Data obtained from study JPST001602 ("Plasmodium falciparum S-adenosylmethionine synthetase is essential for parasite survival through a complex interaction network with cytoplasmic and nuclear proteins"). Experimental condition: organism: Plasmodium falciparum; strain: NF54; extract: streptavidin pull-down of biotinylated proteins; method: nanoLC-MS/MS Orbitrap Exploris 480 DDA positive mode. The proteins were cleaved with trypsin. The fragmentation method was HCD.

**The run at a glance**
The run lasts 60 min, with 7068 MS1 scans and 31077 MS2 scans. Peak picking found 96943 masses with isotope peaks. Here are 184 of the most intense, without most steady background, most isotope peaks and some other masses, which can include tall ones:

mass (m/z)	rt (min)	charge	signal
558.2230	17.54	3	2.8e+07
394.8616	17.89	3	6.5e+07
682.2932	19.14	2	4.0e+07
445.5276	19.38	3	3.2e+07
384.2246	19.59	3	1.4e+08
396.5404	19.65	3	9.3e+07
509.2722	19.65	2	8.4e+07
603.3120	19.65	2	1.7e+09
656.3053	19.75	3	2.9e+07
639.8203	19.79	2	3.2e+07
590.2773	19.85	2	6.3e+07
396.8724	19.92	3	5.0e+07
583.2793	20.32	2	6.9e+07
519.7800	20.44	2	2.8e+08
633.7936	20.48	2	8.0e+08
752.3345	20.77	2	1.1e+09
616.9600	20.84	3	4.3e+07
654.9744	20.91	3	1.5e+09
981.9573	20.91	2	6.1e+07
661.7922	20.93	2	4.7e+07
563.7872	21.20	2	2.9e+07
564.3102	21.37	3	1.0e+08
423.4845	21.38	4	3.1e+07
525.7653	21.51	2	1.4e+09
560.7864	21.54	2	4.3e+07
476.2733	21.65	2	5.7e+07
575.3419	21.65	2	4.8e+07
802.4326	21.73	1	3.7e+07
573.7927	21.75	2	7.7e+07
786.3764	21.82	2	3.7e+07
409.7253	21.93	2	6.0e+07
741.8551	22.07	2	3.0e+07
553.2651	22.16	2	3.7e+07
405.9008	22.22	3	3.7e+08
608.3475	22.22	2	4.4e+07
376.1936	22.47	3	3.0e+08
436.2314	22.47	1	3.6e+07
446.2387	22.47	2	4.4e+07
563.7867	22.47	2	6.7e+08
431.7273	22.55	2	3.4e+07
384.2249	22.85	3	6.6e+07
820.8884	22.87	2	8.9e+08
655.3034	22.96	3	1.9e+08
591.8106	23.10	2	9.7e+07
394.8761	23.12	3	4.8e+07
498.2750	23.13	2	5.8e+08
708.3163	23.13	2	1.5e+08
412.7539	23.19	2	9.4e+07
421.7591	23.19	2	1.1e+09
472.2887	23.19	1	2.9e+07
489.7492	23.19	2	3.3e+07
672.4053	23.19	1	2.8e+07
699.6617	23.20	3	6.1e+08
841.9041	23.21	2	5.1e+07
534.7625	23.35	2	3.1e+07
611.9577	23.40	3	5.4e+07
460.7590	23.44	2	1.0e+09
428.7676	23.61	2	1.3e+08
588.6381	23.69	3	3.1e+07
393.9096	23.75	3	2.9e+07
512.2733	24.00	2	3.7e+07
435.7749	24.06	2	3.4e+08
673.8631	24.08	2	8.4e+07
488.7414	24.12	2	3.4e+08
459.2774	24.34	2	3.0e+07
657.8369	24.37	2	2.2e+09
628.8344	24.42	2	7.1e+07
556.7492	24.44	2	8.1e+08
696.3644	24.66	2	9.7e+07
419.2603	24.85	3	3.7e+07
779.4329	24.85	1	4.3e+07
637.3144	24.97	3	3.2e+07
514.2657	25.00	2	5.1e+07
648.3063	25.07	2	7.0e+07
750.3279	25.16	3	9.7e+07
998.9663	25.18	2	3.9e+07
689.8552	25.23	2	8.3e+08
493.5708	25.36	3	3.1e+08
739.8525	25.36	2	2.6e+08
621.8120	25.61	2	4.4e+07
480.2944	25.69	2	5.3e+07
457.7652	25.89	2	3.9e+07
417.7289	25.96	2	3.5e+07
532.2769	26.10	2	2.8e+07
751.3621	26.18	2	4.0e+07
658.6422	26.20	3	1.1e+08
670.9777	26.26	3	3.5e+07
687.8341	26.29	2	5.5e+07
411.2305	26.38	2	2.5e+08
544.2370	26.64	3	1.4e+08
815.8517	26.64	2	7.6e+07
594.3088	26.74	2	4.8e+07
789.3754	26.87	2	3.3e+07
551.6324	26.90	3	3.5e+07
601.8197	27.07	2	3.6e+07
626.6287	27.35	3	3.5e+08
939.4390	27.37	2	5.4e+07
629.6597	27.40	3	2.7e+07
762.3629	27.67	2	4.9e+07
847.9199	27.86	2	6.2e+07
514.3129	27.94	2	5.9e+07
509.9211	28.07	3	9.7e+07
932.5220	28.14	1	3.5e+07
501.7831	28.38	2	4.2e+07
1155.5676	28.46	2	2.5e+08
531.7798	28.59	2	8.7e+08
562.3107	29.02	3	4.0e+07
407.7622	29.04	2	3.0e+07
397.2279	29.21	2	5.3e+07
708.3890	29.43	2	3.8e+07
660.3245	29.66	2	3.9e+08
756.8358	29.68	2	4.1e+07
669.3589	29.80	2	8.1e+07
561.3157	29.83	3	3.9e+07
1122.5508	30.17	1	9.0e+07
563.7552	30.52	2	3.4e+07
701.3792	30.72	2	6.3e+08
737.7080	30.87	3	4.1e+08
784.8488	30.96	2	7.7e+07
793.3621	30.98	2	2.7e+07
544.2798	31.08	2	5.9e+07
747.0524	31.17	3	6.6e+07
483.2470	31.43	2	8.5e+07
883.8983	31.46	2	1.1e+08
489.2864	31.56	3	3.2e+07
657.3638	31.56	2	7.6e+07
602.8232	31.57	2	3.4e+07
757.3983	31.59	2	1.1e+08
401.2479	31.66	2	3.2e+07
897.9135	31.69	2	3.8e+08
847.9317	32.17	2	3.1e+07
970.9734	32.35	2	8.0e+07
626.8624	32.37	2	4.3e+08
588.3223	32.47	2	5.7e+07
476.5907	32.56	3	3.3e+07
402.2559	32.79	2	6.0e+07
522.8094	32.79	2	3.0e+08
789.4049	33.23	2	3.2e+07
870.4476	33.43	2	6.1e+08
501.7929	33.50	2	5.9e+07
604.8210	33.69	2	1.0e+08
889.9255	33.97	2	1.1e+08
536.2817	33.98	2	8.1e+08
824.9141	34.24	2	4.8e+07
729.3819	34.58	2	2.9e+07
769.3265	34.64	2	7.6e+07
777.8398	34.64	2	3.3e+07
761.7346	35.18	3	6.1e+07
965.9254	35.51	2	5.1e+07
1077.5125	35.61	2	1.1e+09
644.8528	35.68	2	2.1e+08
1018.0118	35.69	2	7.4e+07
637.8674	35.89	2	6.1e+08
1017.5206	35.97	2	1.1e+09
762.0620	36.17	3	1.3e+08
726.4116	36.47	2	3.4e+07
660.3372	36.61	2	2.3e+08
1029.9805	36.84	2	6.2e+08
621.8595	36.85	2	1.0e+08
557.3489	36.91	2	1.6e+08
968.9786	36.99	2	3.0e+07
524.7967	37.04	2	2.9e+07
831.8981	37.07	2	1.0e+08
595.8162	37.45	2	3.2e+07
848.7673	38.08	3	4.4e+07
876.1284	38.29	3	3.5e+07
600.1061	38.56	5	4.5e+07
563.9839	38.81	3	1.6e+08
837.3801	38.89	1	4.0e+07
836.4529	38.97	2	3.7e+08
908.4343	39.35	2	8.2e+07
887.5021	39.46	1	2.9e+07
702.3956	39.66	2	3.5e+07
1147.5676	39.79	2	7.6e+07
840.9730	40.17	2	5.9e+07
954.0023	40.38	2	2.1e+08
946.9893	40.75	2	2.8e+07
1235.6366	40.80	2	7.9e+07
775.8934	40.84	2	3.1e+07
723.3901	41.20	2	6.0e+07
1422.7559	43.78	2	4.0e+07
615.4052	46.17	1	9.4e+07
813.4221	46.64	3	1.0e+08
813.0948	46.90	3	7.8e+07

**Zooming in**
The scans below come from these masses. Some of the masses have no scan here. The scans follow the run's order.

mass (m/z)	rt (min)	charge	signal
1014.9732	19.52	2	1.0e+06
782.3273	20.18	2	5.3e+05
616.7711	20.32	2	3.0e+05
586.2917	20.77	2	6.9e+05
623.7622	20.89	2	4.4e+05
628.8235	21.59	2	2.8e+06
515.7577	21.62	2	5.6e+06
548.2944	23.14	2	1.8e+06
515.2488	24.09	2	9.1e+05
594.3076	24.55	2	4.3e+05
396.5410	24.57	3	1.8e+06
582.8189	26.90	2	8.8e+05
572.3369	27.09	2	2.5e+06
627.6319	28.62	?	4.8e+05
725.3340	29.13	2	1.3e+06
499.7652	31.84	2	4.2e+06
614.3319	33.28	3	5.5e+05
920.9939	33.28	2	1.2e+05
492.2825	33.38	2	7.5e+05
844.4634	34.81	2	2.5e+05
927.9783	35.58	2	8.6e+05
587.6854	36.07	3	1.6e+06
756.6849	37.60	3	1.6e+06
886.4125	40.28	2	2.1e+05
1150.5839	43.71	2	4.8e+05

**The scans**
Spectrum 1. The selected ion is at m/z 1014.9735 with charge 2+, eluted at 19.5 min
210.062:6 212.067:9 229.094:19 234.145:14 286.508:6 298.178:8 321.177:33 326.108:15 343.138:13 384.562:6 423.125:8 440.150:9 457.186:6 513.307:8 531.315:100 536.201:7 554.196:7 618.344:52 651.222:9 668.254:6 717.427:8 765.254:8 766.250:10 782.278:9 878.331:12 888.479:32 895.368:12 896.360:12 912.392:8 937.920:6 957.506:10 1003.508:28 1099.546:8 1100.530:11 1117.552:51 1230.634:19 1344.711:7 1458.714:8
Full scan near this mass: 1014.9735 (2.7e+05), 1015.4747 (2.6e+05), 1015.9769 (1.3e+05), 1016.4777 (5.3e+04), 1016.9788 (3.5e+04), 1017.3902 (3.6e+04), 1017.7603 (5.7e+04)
ID: NNNNNNNINN[Deamidated]GNVSPLSSK
How sure: almost certain
Identified fragments: [(212.067, "b2-NH3"), (229.094, "b2"), (234.145, "y2"), (298.178, "internal SPL"), (321.177, "y3"), (326.108, "b3-NH3"), (343.138, "b3"), (440.150, "b4-NH3"), (457.186, "b4"), (513.307, "y5-H2O"), (531.315, "y5"), (554.196, "b5-NH3"), (618.344, "y6"), (782.278, "b7-NH3"), (888.479, "y9"), (895.368, "b8-NH3"), (912.392, "b8"), (1003.508, "y10"), (1099.546, "y11-H2O"), (1100.530, "y11-NH3"), (1117.552, "y11"), (1230.634, "y12"), (1458.714, "y14")]

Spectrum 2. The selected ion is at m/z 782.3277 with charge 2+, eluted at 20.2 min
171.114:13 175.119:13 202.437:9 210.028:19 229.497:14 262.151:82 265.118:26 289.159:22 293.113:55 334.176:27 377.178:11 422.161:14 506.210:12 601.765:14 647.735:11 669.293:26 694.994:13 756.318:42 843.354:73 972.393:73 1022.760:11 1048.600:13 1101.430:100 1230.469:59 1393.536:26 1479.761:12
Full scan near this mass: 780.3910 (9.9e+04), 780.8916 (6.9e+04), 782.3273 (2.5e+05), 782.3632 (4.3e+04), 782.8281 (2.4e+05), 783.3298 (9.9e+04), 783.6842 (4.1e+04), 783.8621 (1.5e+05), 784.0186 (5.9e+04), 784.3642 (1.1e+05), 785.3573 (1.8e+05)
ID: GLYEEESSYEDSR
How sure: almost certain
Identified fragments: [(171.114, "b2"), (175.119, "y1"), (262.151, "y2"), (265.118, "internal YE-CO"), (293.113, "internal YE"), (334.176, "b3"), (377.178, "y3"), (669.293, "y5"), (756.318, "y6"), (843.354, "y7"), (972.393, "y8"), (1101.430, "y9"), (1230.469, "y10"), (1393.536, "y11")]

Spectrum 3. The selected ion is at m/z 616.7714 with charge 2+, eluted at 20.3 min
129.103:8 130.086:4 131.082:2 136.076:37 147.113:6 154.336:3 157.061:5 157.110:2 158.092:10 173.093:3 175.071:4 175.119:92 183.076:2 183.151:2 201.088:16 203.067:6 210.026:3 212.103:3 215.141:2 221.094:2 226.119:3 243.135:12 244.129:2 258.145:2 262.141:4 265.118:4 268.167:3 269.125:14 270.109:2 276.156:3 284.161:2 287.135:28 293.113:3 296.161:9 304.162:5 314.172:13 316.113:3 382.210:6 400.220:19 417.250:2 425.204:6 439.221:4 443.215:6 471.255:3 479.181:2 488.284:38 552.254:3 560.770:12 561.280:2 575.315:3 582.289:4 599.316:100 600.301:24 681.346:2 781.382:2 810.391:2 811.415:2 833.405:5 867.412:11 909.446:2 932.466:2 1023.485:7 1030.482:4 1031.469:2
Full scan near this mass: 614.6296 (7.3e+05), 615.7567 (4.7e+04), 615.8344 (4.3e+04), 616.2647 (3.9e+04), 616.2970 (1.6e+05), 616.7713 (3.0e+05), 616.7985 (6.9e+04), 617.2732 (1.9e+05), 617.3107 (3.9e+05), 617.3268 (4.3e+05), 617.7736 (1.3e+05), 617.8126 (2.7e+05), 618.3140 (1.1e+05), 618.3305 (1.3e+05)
ID: SDYGEEIYEK
How sure: almost certain
Identified fragments: [(129.103, "y1-H2O"), (130.086, "y1-NH3"), (136.076, "Imm-Y"), (147.113, "y1"), (175.071, "a2"), (203.067, "b2"), (258.145, "y2-H2O"), (276.156, "y2"), (425.204, "y7-H2O²⁺"), (439.221, "y3"), (681.346, "y5"), (810.391, "y6"), (867.412, "y7"), (1030.482, "y8")]

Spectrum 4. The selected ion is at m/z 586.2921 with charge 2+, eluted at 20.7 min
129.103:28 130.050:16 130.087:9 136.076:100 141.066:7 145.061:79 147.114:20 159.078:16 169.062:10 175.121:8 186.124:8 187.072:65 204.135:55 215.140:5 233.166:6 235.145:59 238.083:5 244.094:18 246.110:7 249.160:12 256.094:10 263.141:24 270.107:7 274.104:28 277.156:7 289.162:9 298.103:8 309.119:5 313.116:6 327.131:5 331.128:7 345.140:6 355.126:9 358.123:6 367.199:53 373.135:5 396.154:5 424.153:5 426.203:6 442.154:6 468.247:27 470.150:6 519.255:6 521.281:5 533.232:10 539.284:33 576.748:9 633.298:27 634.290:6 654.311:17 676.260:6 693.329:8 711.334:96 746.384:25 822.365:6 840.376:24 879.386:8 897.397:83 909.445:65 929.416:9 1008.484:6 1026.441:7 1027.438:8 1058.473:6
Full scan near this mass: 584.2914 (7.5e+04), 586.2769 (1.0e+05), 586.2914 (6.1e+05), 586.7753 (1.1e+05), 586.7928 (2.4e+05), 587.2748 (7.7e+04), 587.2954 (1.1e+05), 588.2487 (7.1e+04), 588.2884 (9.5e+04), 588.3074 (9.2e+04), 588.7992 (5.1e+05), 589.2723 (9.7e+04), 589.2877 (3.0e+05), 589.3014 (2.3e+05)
ID: YVYINTENR
How sure: almost certain
Identified fragments: [(136.076, "Imm-Y"), (175.121, "y1"), (235.145, "a2"), (263.141, "b2"), (289.162, "y2"), (327.131, "internal NTE-H2O"), (345.140, "internal NTE"), (426.203, "b3"), (519.255, "y4"), (521.281, "b4-H2O"), (539.284, "b4"), (633.298, "y5"), (746.384, "y6"), (909.445, "y7")]

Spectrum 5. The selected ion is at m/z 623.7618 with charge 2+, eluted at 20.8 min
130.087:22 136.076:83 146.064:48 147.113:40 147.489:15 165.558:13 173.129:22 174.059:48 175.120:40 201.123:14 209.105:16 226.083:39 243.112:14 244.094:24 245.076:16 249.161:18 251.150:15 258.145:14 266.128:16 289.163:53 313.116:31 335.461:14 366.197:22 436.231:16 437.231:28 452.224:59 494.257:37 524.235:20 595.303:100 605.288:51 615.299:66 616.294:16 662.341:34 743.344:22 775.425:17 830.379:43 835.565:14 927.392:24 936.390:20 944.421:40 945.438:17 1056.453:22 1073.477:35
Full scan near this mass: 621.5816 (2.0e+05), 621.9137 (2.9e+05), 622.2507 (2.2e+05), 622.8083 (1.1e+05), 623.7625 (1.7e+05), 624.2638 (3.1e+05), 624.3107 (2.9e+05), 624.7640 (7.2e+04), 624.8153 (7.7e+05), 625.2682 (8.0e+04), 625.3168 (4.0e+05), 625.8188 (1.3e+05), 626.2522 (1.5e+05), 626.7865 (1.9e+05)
ID: [Acetyl]-MENSQYYNR
How sure: almost certain
Identified fragments: [(136.076, "Imm-Y"), (146.064, "a1"), (174.059, "b1"), (175.120, "y1"), (226.083, "internal EN-H2O"), (244.094, "internal EN"), (289.163, "y2"), (452.224, "y3"), (615.299, "y4"), (743.344, "y5"), (830.379, "y6"), (927.392, "y7-NH3"), (944.421, "y7"), (1056.453, "y8-NH3"), (1073.477, "y8")]

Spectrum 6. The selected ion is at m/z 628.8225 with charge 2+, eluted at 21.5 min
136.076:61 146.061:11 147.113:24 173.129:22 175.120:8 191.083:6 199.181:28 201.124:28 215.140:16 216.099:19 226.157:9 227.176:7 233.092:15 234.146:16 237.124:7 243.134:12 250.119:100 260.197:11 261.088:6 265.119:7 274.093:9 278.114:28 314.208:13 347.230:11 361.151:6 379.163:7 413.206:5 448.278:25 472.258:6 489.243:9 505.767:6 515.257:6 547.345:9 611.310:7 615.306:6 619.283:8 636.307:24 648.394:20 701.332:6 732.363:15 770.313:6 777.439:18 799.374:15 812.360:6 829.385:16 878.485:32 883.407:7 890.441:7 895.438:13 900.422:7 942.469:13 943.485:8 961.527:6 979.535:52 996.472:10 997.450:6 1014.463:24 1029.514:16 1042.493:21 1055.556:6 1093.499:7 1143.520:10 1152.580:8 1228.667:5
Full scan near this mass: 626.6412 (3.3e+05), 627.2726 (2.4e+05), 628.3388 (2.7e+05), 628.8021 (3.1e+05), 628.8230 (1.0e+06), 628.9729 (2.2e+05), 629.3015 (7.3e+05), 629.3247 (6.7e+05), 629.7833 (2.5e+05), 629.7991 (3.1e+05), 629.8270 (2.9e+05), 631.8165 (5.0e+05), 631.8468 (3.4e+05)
ID: NYTTETVTLSK
How sure: almost certain
Identified fragments: [(136.076, "Imm-Y"), (147.113, "y1"), (215.140, "internal TL"), (234.146, "y2"), (237.124, "internal YT-CO"), (250.119, "a2"), (261.088, "b2-NH3"), (265.119, "internal YT"), (278.114, "b2"), (347.230, "y3"), (361.151, "b3-H2O"), (379.163, "b3"), (448.278, "y4"), (547.345, "y5"), (648.394, "y6"), (777.439, "y7"), (878.485, "y8"), (961.527, "y9-H2O"), (979.535, "y9"), (1093.499, "b10-NH3")]
Probably mixed in: SILIQDNNNPK, 2+, precursor 628.34. Ions: b2 201.124, b3 314.208, y7 829.385, y8 942.469, y9 1055.556

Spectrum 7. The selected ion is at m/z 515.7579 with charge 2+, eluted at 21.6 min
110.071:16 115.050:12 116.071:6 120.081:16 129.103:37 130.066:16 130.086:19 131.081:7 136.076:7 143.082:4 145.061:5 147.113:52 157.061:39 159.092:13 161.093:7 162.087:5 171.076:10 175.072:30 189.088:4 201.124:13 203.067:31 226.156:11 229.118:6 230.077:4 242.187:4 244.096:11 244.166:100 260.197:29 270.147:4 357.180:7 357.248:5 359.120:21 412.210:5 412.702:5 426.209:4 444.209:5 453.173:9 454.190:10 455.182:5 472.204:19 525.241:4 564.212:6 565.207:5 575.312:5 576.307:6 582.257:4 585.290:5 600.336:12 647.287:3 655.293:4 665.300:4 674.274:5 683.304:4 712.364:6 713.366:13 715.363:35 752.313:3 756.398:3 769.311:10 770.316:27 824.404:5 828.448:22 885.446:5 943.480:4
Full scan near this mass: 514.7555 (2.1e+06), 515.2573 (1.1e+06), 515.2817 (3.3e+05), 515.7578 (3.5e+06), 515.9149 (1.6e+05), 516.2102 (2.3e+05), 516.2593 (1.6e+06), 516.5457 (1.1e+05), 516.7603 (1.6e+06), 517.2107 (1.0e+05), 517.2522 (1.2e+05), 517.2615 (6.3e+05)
ID: SDLDNEIPK
How sure: almost certain
Identified fragments: [(129.103, "y1-H2O"), (130.086, "y1-NH3"), (147.113, "y1"), (175.072, "a2"), (201.124, "internal DL-CO"), (203.067, "b2"), (226.156, "y2-H2O"), (229.118, "internal DL"), (230.077, "internal DN"), (244.096, "internal NE"), (244.166, "y2"), (357.180, "internal NEI"), (357.248, "y3"), (359.120, "internal DNE"), (472.204, "internal LDNE"), (600.336, "y5"), (715.363, "y6"), (770.316, "b7-NH3"), (828.448, "y7"), (943.480, "y8")]

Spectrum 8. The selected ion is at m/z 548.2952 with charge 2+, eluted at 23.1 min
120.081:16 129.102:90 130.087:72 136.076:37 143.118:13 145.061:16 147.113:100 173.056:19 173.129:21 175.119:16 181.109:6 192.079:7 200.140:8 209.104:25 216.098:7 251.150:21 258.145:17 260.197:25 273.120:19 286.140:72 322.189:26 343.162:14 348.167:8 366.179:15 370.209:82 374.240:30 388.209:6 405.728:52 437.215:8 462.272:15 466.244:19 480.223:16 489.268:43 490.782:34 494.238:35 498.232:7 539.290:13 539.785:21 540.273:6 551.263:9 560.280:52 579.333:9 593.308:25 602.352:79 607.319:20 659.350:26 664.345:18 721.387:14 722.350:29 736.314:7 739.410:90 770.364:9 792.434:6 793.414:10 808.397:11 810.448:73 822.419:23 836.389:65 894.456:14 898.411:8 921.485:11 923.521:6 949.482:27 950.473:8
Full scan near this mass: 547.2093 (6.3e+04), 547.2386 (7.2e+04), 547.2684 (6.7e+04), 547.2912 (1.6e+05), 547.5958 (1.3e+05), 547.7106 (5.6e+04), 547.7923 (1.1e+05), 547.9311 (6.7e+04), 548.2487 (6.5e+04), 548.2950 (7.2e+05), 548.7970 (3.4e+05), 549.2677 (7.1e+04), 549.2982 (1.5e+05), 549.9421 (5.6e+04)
ID: LHENIDNLK
How sure: almost certain
Identified fragments: [(129.102, "y1-H2O"), (130.087, "y1-NH3"), (147.113, "y1"), (251.150, "b2"), (260.197, "y2"), (343.162, "internal NID"), (374.240, "y3"), (466.244, "a4"), (489.268, "y4"), (494.238, "b4"), (539.290, "prec-H2O²⁺"), (539.785, "prec-NH3²⁺"), (602.352, "y5"), (607.319, "b5"), (722.350, "b6"), (808.397, "a7"), (836.389, "b7"), (921.485, "a8"), (949.482, "b8")]

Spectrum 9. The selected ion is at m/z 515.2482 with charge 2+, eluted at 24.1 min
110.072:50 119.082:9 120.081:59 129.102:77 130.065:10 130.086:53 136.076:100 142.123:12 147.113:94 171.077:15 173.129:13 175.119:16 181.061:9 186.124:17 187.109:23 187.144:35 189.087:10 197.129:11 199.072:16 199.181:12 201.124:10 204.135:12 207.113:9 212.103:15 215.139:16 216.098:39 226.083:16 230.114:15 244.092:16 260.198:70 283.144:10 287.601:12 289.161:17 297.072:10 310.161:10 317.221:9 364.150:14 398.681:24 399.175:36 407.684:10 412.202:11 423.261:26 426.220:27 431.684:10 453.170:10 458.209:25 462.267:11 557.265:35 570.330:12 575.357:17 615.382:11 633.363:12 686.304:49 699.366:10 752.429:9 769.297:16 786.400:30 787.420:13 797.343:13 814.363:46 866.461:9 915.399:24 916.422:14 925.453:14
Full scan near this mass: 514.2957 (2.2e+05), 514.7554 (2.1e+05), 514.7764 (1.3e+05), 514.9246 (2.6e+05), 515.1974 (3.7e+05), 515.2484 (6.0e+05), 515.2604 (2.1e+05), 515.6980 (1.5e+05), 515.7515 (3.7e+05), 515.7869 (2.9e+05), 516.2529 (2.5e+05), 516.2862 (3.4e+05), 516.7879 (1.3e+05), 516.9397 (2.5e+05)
ID: NESEFYLK
How sure: almost certain
Identified fragments: [(120.081, "Imm-F"), (129.102, "y1-H2O"), (130.086, "y1-NH3"), (136.076, "Imm-Y"), (147.113, "y1"), (216.098, "a2"), (226.083, "b2-H2O"), (244.092, "b2"), (260.198, "y2"), (364.150, "internal SEF"), (423.261, "y3"), (570.330, "y4"), (699.366, "y5"), (786.400, "y6")]

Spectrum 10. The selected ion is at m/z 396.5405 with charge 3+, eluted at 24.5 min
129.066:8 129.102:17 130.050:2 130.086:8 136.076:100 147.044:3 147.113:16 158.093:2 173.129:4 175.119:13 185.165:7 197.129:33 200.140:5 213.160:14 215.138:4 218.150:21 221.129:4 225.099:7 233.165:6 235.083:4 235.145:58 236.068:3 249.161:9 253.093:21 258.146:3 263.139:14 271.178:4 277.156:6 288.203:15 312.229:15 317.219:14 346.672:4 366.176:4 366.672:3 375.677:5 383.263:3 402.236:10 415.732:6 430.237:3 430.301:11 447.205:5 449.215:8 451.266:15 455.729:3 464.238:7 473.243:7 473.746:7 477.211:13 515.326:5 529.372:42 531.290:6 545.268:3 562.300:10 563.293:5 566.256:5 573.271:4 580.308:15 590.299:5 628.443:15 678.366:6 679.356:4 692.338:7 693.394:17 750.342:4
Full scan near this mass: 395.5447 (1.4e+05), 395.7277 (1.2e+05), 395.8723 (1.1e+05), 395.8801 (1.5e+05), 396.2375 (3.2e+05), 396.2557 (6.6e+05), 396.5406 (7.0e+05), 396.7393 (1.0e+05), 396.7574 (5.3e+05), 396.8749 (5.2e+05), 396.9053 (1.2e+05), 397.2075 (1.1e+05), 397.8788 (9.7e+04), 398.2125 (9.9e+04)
ID: EIDHLEYLR
How sure: almost certain
Identified fragments: [(136.076, "Imm-Y"), (158.093, "y1-NH3"), (175.119, "y1"), (215.138, "a2"), (271.178, "y2-NH3"), (288.203, "y2"), (366.176, "internal IDH"), (415.732, "y6²⁺"), (451.266, "y3"), (464.238, "y7-H2O²⁺"), (473.243, "y7²⁺"), (473.746, "y7²⁺+i"), (477.211, "b4-H2O"), (562.300, "y4-H2O"), (580.308, "y4"), (590.299, "b5-H2O"), (693.394, "y5")]

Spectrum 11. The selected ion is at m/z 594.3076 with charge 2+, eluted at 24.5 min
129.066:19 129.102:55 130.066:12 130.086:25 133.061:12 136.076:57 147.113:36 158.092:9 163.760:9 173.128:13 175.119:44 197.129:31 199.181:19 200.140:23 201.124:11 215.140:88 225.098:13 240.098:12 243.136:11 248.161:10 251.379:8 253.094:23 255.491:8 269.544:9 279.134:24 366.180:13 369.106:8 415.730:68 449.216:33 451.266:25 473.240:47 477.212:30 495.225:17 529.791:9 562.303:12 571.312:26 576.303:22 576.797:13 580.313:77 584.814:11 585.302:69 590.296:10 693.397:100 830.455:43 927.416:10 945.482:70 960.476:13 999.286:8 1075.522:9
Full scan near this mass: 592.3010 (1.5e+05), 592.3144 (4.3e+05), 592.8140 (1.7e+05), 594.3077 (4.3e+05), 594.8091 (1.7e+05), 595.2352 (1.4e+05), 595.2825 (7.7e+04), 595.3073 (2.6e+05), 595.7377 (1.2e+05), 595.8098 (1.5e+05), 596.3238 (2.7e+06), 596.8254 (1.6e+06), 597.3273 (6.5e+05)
The same neutral mass as scan 10, at another charge and at about the same time. The peaks in common include scan 10's y1, y3, y4, y5, y6²⁺ and y7²⁺.
ID: EIDHLEYLR
How sure: almost certain
Identified fragments: [(136.076, "Imm-Y"), (158.092, "y1-NH3"), (175.119, "y1"), (215.140, "a2"), (225.098, "internal DH-CO"), (243.136, "b2"), (253.094, "internal DH"), (366.180, "internal IDH"), (415.730, "y6²⁺"), (451.266, "y3"), (473.240, "y7²⁺"), (477.212, "b4-H2O"), (495.225, "b4"), (529.791, "y8²⁺"), (562.303, "y4-H2O"), (580.313, "y4"), (585.302, "prec-H2O²⁺"), (590.296, "b5-H2O"), (693.397, "y5"), (830.455, "y6"), (945.482, "y7")]

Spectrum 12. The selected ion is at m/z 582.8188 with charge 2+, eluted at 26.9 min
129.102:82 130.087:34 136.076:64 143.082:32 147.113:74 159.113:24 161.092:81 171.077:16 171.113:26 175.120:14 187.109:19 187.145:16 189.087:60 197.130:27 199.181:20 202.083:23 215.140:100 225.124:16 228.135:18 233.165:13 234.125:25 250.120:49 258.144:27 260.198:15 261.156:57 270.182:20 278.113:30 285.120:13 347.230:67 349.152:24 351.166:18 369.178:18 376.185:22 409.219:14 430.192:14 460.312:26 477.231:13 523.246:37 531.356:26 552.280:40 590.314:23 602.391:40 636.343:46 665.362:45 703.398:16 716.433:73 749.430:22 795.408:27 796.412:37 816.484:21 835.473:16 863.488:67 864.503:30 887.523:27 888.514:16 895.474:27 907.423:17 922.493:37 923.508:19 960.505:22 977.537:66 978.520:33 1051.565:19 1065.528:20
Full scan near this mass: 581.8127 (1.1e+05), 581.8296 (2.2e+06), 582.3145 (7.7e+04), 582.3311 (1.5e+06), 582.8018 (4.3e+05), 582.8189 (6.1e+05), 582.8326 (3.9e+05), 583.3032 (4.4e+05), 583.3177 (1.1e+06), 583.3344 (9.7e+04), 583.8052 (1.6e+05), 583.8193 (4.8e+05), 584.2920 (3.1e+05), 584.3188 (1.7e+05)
ID: NYALIINSEK
How sure: almost certain
Identified fragments: [(129.102, "y1-H2O"), (130.087, "y1-NH3"), (136.076, "Imm-Y"), (147.113, "y1"), (250.120, "a2"), (258.144, "y2-H2O"), (278.113, "b2"), (349.152, "b3"), (477.231, "y4"), (590.314, "y5"), (703.398, "y6"), (816.484, "y7"), (887.523, "y8")]

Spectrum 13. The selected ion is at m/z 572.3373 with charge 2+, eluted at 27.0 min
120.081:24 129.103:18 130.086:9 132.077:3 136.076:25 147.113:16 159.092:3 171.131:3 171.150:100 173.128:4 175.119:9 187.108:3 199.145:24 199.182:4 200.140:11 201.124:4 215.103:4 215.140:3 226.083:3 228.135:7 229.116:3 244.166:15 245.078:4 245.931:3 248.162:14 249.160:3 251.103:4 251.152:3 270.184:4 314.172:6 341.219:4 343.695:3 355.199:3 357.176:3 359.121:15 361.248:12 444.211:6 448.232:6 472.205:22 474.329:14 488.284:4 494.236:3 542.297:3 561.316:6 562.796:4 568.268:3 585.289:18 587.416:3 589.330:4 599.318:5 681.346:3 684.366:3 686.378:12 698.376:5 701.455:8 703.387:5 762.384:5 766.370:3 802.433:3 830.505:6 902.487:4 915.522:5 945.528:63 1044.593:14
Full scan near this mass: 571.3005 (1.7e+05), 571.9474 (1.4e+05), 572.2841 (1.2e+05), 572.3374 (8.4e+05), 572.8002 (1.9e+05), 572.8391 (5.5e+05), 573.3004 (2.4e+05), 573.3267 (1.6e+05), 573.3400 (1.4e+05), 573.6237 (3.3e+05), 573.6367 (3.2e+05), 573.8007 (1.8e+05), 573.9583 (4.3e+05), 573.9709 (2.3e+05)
ID: VVDENILITK
How sure: almost certain
Identified fragments: [(129.103, "y1-H2O"), (130.086, "y1-NH3"), (147.113, "y1"), (171.150, "a2"), (187.108, "internal VD-CO"), (199.145, "b2"), (200.140, "internal NI-CO"), (215.103, "internal VD"), (215.140, "internal IT"), (228.135, "internal NI"), (245.078, "internal DE"), (248.162, "y2"), (314.172, "b3"), (341.219, "internal NIL"), (357.176, "internal ENI"), (359.121, "internal DEN"), (361.248, "y3"), (472.205, "internal DENI"), (474.329, "y4"), (587.416, "y5"), (701.455, "y6"), (830.505, "y7"), (945.528, "y8"), (1044.593, "y9")]
Probably mixed in: GVLLYGPPGSGK, 2+, precursor 572.82. Ions: b3 270.184, y6 542.297, y7 599.318, y8 762.384

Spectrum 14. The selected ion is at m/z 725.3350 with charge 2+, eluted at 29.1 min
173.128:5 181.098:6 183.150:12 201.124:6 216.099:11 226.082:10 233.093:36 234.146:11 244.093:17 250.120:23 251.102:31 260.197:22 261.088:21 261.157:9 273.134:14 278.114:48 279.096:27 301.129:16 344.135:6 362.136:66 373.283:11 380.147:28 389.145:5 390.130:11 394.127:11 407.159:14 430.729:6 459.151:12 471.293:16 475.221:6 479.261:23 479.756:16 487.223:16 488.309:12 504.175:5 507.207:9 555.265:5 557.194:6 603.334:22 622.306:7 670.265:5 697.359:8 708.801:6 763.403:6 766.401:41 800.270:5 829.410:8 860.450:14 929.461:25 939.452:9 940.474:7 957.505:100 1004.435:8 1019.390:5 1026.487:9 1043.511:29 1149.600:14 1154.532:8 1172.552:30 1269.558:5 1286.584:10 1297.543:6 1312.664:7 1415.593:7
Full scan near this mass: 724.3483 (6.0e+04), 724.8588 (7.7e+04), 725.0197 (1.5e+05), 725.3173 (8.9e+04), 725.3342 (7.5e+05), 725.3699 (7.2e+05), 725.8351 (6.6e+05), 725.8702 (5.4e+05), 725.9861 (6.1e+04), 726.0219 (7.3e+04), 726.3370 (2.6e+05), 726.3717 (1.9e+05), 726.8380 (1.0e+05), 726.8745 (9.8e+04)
ID: YNENYYDDILK
How sure: almost certain
Identified fragments: [(250.120, "a2"), (260.197, "y2"), (261.088, "b2-NH3"), (278.114, "b2"), (373.283, "y3"), (389.145, "b3-H2O"), (390.130, "b3-NH3"), (394.127, "internal YDD"), (407.159, "b3"), (488.309, "y4"), (504.175, "b4-NH3"), (507.207, "internal YDDI"), (603.334, "y5"), (766.401, "y6"), (929.461, "y7"), (1026.487, "y8-NH3"), (1043.511, "y8"), (1154.532, "y9-H2O"), (1172.552, "y9"), (1269.558, "y10-NH3"), (1286.584, "y10")]

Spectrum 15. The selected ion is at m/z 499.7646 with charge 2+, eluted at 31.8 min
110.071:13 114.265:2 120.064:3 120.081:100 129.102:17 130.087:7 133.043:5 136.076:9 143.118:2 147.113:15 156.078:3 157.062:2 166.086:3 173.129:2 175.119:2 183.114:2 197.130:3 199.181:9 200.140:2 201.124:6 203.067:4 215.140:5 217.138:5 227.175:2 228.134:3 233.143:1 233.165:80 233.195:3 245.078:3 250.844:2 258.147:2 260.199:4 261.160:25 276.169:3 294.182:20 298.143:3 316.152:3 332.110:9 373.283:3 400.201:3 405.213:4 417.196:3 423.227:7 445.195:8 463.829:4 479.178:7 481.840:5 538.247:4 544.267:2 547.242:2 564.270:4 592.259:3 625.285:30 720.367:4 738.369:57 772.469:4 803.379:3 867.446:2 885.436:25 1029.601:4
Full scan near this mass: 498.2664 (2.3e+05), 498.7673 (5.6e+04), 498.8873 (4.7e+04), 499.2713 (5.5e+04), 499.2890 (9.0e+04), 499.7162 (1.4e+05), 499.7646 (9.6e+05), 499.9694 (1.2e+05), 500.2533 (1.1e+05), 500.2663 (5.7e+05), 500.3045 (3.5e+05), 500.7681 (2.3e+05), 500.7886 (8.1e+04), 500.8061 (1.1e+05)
ID: LFLSDEFK
How sure: almost certain
Identified fragments: [(120.081, "Imm-F"), (129.102, "y1-H2O"), (130.087, "y1-NH3"), (147.113, "y1"), (173.129, "internal LS-CO"), (183.114, "internal LS-H2O"), (201.124, "internal LS"), (203.067, "internal SD"), (233.165, "a2"), (245.078, "internal DE"), (261.160, "b2"), (276.169, "y2-H2O"), (294.182, "y2"), (298.143, "internal LSD-H2O"), (316.152, "internal LSD"), (332.110, "internal SDE"), (405.213, "y3-H2O"), (423.227, "y3"), (445.195, "internal LSDE"), (479.178, "internal SDEF"), (538.247, "y4"), (625.285, "y5"), (738.369, "y6"), (885.436, "y7")]

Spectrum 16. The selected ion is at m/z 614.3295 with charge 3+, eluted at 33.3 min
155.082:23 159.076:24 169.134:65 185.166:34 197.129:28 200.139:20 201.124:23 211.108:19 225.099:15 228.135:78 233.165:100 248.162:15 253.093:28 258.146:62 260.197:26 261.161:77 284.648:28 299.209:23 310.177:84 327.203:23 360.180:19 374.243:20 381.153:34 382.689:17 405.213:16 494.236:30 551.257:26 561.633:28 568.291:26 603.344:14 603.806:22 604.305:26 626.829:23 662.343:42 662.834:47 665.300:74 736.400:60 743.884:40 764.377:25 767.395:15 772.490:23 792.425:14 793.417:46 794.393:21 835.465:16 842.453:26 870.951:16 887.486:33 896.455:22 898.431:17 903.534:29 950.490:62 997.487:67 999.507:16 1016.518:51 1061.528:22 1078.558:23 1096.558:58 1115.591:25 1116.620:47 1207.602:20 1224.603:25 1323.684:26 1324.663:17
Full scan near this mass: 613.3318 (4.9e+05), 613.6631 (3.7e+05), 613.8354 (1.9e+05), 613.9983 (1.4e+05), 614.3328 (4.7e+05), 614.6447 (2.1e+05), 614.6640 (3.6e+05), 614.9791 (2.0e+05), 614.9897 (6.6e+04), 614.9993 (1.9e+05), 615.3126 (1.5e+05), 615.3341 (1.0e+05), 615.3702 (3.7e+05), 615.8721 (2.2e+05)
ID: SGIFIVQVTEDKVDYK
How sure: almost certain
Identified fragments: [(258.146, "b3"), (310.177, "y2"), (327.203, "internal VQV"), (374.243, "internal IFI"), (405.213, "b4"), (603.806, "y10-H2O²⁺"), (604.305, "y10-NH3²⁺"), (662.343, "y11²⁺"), (767.395, "y6"), (792.425, "y13²⁺"), (997.487, "y8"), (1078.558, "y9-H2O"), (1096.558, "y9"), (1207.602, "y10-NH3"), (1224.603, "y10"), (1323.684, "y11")]
Probably mixed in: DHQLGNVQDVFNNLTK, 3+, precursor 614.64. Ions: y2 248.162, b2 253.093, b3 381.153, b4 494.236, b5 551.257, b6 665.300, y6 736.400, y7 835.465

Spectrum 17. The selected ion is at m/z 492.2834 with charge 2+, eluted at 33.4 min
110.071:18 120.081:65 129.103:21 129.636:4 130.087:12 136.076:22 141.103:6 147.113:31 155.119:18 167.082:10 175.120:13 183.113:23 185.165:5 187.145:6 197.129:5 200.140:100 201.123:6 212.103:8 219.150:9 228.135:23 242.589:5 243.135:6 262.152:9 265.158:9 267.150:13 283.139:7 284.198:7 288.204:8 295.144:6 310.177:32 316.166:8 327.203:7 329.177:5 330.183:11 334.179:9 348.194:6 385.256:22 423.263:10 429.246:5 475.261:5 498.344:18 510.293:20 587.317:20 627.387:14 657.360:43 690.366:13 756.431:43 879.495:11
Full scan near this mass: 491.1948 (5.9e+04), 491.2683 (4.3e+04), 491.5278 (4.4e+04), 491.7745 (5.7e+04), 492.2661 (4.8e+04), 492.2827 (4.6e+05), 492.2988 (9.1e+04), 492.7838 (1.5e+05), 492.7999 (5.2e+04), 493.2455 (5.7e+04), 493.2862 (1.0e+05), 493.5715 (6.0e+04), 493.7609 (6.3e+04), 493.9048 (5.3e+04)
ID: NLVFSLYK
How sure: almost certain
Identified fragments: [(120.081, "Imm-F"), (129.103, "y1-H2O"), (130.087, "y1-NH3"), (136.076, "Imm-Y"), (147.113, "y1"), (183.113, "internal SL-H2O"), (200.140, "a2"), (201.123, "internal SL"), (228.135, "b2"), (310.177, "y2"), (316.166, "internal VFS-H2O"), (327.203, "b3"), (330.183, "internal FSL-H2O"), (334.179, "internal VFS"), (348.194, "internal FSL"), (423.263, "y3"), (510.293, "y4"), (657.360, "y5"), (756.431, "y6")]

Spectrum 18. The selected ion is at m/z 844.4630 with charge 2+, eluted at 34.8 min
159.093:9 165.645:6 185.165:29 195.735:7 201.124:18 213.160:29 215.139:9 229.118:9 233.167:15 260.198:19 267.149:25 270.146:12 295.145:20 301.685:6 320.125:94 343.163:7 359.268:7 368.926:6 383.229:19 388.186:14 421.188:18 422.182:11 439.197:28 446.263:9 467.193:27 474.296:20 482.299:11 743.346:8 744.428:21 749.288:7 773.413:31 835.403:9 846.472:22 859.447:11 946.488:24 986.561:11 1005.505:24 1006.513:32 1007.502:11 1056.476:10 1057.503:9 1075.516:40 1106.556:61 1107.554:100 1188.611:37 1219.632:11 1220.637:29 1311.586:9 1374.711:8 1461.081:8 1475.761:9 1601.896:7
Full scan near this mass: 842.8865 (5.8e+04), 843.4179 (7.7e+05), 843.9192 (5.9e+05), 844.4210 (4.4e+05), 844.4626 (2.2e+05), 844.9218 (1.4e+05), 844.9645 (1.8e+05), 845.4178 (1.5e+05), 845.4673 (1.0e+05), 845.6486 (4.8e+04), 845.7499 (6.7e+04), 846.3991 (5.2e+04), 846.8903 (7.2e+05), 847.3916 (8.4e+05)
ID: VLTSVIESAQDVADLK
How sure: almost certain
Identified fragments: [(185.165, "a2"), (213.160, "b2"), (260.198, "y2"), (343.163, "internal QDV"), (383.229, "b4-H2O"), (446.263, "y4"), (482.299, "b5-H2O"), (859.447, "y8"), (946.488, "y9"), (1075.516, "y10"), (1188.611, "y11"), (1374.711, "y13"), (1475.761, "y14")]

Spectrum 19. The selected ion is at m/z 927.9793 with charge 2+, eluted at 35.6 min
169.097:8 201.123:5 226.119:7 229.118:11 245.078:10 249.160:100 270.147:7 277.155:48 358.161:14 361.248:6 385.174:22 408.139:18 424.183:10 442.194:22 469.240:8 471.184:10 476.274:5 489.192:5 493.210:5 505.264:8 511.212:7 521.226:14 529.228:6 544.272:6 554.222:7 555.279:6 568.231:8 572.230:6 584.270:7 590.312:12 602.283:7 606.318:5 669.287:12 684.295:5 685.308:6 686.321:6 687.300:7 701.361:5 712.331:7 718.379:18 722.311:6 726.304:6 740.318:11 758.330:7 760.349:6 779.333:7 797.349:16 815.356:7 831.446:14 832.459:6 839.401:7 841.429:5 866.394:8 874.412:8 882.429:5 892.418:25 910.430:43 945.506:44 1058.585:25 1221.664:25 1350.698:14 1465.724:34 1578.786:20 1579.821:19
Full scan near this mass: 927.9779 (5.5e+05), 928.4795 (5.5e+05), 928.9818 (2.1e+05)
ID: YIIDEYINIQNDTIK
How sure: almost certain
Identified fragments: [(201.123, "internal ID-CO"), (229.118, "internal ID"), (245.078, "internal DE"), (249.160, "a2"), (277.155, "b2"), (358.161, "internal IDE"), (361.248, "y3"), (408.139, "internal DEY"), (476.274, "y4"), (505.264, "b4"), (521.226, "internal IDEY"), (590.312, "y5"), (718.379, "y6"), (831.446, "y7"), (945.506, "y8"), (1058.585, "y9"), (1221.664, "y10"), (1350.698, "y11"), (1465.724, "y12"), (1578.786, "y13")]

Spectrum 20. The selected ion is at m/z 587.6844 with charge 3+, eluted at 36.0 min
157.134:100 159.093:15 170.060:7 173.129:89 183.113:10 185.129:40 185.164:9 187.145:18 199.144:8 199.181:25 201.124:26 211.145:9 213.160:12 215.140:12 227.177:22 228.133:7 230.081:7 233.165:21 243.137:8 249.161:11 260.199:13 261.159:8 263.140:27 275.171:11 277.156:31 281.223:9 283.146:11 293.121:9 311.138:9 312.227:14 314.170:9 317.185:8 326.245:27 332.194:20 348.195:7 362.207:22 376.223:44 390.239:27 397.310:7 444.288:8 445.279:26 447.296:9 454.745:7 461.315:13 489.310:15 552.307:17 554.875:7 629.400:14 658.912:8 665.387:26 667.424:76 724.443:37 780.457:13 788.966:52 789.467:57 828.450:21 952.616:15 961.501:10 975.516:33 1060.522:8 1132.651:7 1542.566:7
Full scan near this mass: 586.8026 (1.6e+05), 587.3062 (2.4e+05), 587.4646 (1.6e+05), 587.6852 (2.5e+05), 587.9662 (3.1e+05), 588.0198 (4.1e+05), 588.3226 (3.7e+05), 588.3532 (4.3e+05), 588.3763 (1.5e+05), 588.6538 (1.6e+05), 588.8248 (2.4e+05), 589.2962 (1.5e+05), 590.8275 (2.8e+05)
ID: ALENPQRPLLAILGGAK
How sure: almost certain
Identified fragments: [(157.134, "a2"), (185.129, "b2"), (201.124, "y2-NH3"), (228.133, "internal LGG"), (275.171, "y3"), (314.170, "b3"), (332.194, "y4"), (445.279, "y5"), (629.400, "y7"), (658.912, "y13-NH3²⁺"), (667.424, "y13²⁺"), (724.443, "y14²⁺"), (780.457, "y15-NH3²⁺"), (788.966, "y15²⁺"), (789.467, "y15²⁺+i"), (952.616, "y10"), (1132.651, "b10")]

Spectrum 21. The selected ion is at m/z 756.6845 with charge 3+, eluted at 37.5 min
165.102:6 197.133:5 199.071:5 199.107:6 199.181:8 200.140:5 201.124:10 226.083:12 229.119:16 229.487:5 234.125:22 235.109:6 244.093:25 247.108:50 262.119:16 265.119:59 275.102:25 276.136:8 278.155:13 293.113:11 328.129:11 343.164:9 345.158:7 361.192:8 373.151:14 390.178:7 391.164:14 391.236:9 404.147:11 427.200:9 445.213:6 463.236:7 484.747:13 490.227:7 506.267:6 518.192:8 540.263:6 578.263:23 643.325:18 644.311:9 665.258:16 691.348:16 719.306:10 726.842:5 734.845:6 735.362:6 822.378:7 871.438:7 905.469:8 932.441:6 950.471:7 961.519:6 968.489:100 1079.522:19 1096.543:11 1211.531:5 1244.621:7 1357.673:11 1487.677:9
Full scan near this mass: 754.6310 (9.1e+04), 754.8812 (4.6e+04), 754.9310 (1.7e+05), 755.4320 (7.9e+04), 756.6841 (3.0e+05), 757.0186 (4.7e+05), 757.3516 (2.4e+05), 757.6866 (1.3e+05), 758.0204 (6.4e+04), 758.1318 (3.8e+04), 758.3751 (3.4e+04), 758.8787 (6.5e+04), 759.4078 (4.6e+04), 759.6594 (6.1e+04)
ID: EYENFVENFQPDLHDIMK
How sure: almost certain
Identified fragments: [(201.124, "internal VE-CO"), (226.083, "internal EN-H2O"), (229.119, "internal VE"), (234.125, "internal NF-CO"), (244.093, "internal EN"), (262.119, "internal NF"), (265.119, "a2"), (275.102, "b2-H2O"), (276.136, "internal FQ"), (278.155, "y2"), (293.113, "b2"), (343.164, "internal VEN"), (373.151, "internal ENF-H2O"), (390.178, "internal NFQ"), (391.164, "internal ENF"), (391.236, "y3"), (404.147, "b3-H2O"), (484.747, "y8²⁺"), (506.267, "y4"), (518.192, "b4-H2O"), (540.263, "y9-NH3²⁺"), (643.325, "y5"), (665.258, "b5-H2O"), (734.845, "y12-H2O²⁺"), (871.438, "y7"), (950.471, "y8-H2O"), (968.489, "y8"), (1079.522, "y9-NH3"), (1096.543, "y9"), (1357.673, "y11")]

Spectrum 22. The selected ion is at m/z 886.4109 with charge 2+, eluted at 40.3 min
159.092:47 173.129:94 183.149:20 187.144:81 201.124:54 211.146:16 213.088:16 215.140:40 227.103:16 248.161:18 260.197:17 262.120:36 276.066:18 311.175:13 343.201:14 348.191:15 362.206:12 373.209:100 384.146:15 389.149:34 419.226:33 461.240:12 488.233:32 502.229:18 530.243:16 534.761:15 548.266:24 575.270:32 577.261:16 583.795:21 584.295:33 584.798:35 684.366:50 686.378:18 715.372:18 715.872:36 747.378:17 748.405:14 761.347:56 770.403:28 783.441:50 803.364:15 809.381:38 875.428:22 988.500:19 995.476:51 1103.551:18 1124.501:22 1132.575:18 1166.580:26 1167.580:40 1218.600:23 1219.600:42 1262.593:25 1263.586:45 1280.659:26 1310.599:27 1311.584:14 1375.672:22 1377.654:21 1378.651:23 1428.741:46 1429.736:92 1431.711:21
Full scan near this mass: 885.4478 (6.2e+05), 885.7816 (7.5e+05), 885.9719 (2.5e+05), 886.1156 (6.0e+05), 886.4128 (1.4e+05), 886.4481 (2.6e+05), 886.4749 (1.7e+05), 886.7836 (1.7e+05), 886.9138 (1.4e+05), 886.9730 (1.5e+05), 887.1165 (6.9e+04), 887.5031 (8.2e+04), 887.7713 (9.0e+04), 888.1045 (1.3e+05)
ID: SIFNWEWNFEGNTK
How sure: almost certain
Identified fragments: [(159.092, "Imm-W"), (173.129, "a2"), (201.124, "b2"), (248.161, "y2"), (348.191, "b3"), (362.206, "y3"), (419.226, "y4"), (548.266, "y5"), (809.381, "y7"), (995.476, "y8"), (1124.501, "y9"), (1310.599, "y10")]

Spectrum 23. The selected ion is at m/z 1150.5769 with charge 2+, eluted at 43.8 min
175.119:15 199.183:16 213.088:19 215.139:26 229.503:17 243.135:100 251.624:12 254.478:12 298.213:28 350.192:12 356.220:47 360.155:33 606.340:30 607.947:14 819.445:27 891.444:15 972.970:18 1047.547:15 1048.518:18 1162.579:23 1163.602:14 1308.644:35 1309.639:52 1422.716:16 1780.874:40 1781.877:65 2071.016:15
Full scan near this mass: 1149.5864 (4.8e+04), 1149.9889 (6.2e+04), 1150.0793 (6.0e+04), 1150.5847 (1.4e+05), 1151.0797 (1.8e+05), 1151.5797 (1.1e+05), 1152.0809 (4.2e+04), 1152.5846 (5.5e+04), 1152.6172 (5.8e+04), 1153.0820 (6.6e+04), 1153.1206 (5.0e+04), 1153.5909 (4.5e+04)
ID: LEIYPDFIFNNN[Deamidated]NVGFINR
How sure: about even
Competing matches: LEIYPDFIFN[Deamidated]NNNVGFINR - less likely; LEIYPDFIFNN[Deamidated]NNVGFINR - less likely
The peaks do not settle the modification site.
Identified fragments (top candidate): [(175.119, "y1"), (213.088, "internal PD"), (215.139, "a2"), (243.135, "b2"), (356.220, "b3"), (360.155, "internal PDF"), (606.340, "y5"), (819.445, "y7"), (891.444, "y15²⁺"), (972.970, "y16²⁺"), (1048.518, "y9"), (1162.579, "y10"), (1309.639, "y11"), (1422.716, "y12"), (1781.877, "y15")]

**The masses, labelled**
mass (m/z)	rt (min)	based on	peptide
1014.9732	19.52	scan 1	NNNNNNNINN[Deamidated]GNVSPLSSK
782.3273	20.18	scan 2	GLYEEESSYEDSR
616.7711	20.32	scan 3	SDYGEEIYEK
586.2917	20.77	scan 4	YVYINTENR
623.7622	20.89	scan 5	[Acetyl]-MENSQYYNR
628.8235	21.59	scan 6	NYTTETVTLSK
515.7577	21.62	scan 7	SDLDNEIPK
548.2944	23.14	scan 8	LHENIDNLK
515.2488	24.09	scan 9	NESEFYLK
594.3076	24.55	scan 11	EIDHLEYLR
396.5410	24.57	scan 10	EIDHLEYLR
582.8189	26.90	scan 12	NYALIINSEK
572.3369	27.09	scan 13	VVDENILITK
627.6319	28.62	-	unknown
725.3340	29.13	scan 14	YNENYYDDILK
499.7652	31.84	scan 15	LFLSDEFK
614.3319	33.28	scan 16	SGIFIVQVTEDKVDYK
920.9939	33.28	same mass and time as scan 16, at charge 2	SGIFIVQVTEDKVDYK
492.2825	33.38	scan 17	NLVFSLYK
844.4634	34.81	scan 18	VLTSVIESAQDVADLK
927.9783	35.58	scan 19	YIIDEYINIQNDTIK
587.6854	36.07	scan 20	ALENPQRPLLAILGGAK
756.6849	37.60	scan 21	EYENFVENFQPDLHDIMK
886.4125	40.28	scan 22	SIFNWEWNFEGNTK
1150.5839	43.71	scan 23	LEIYPDFIFNNN[Deamidated]NVGFINR (site uncertain)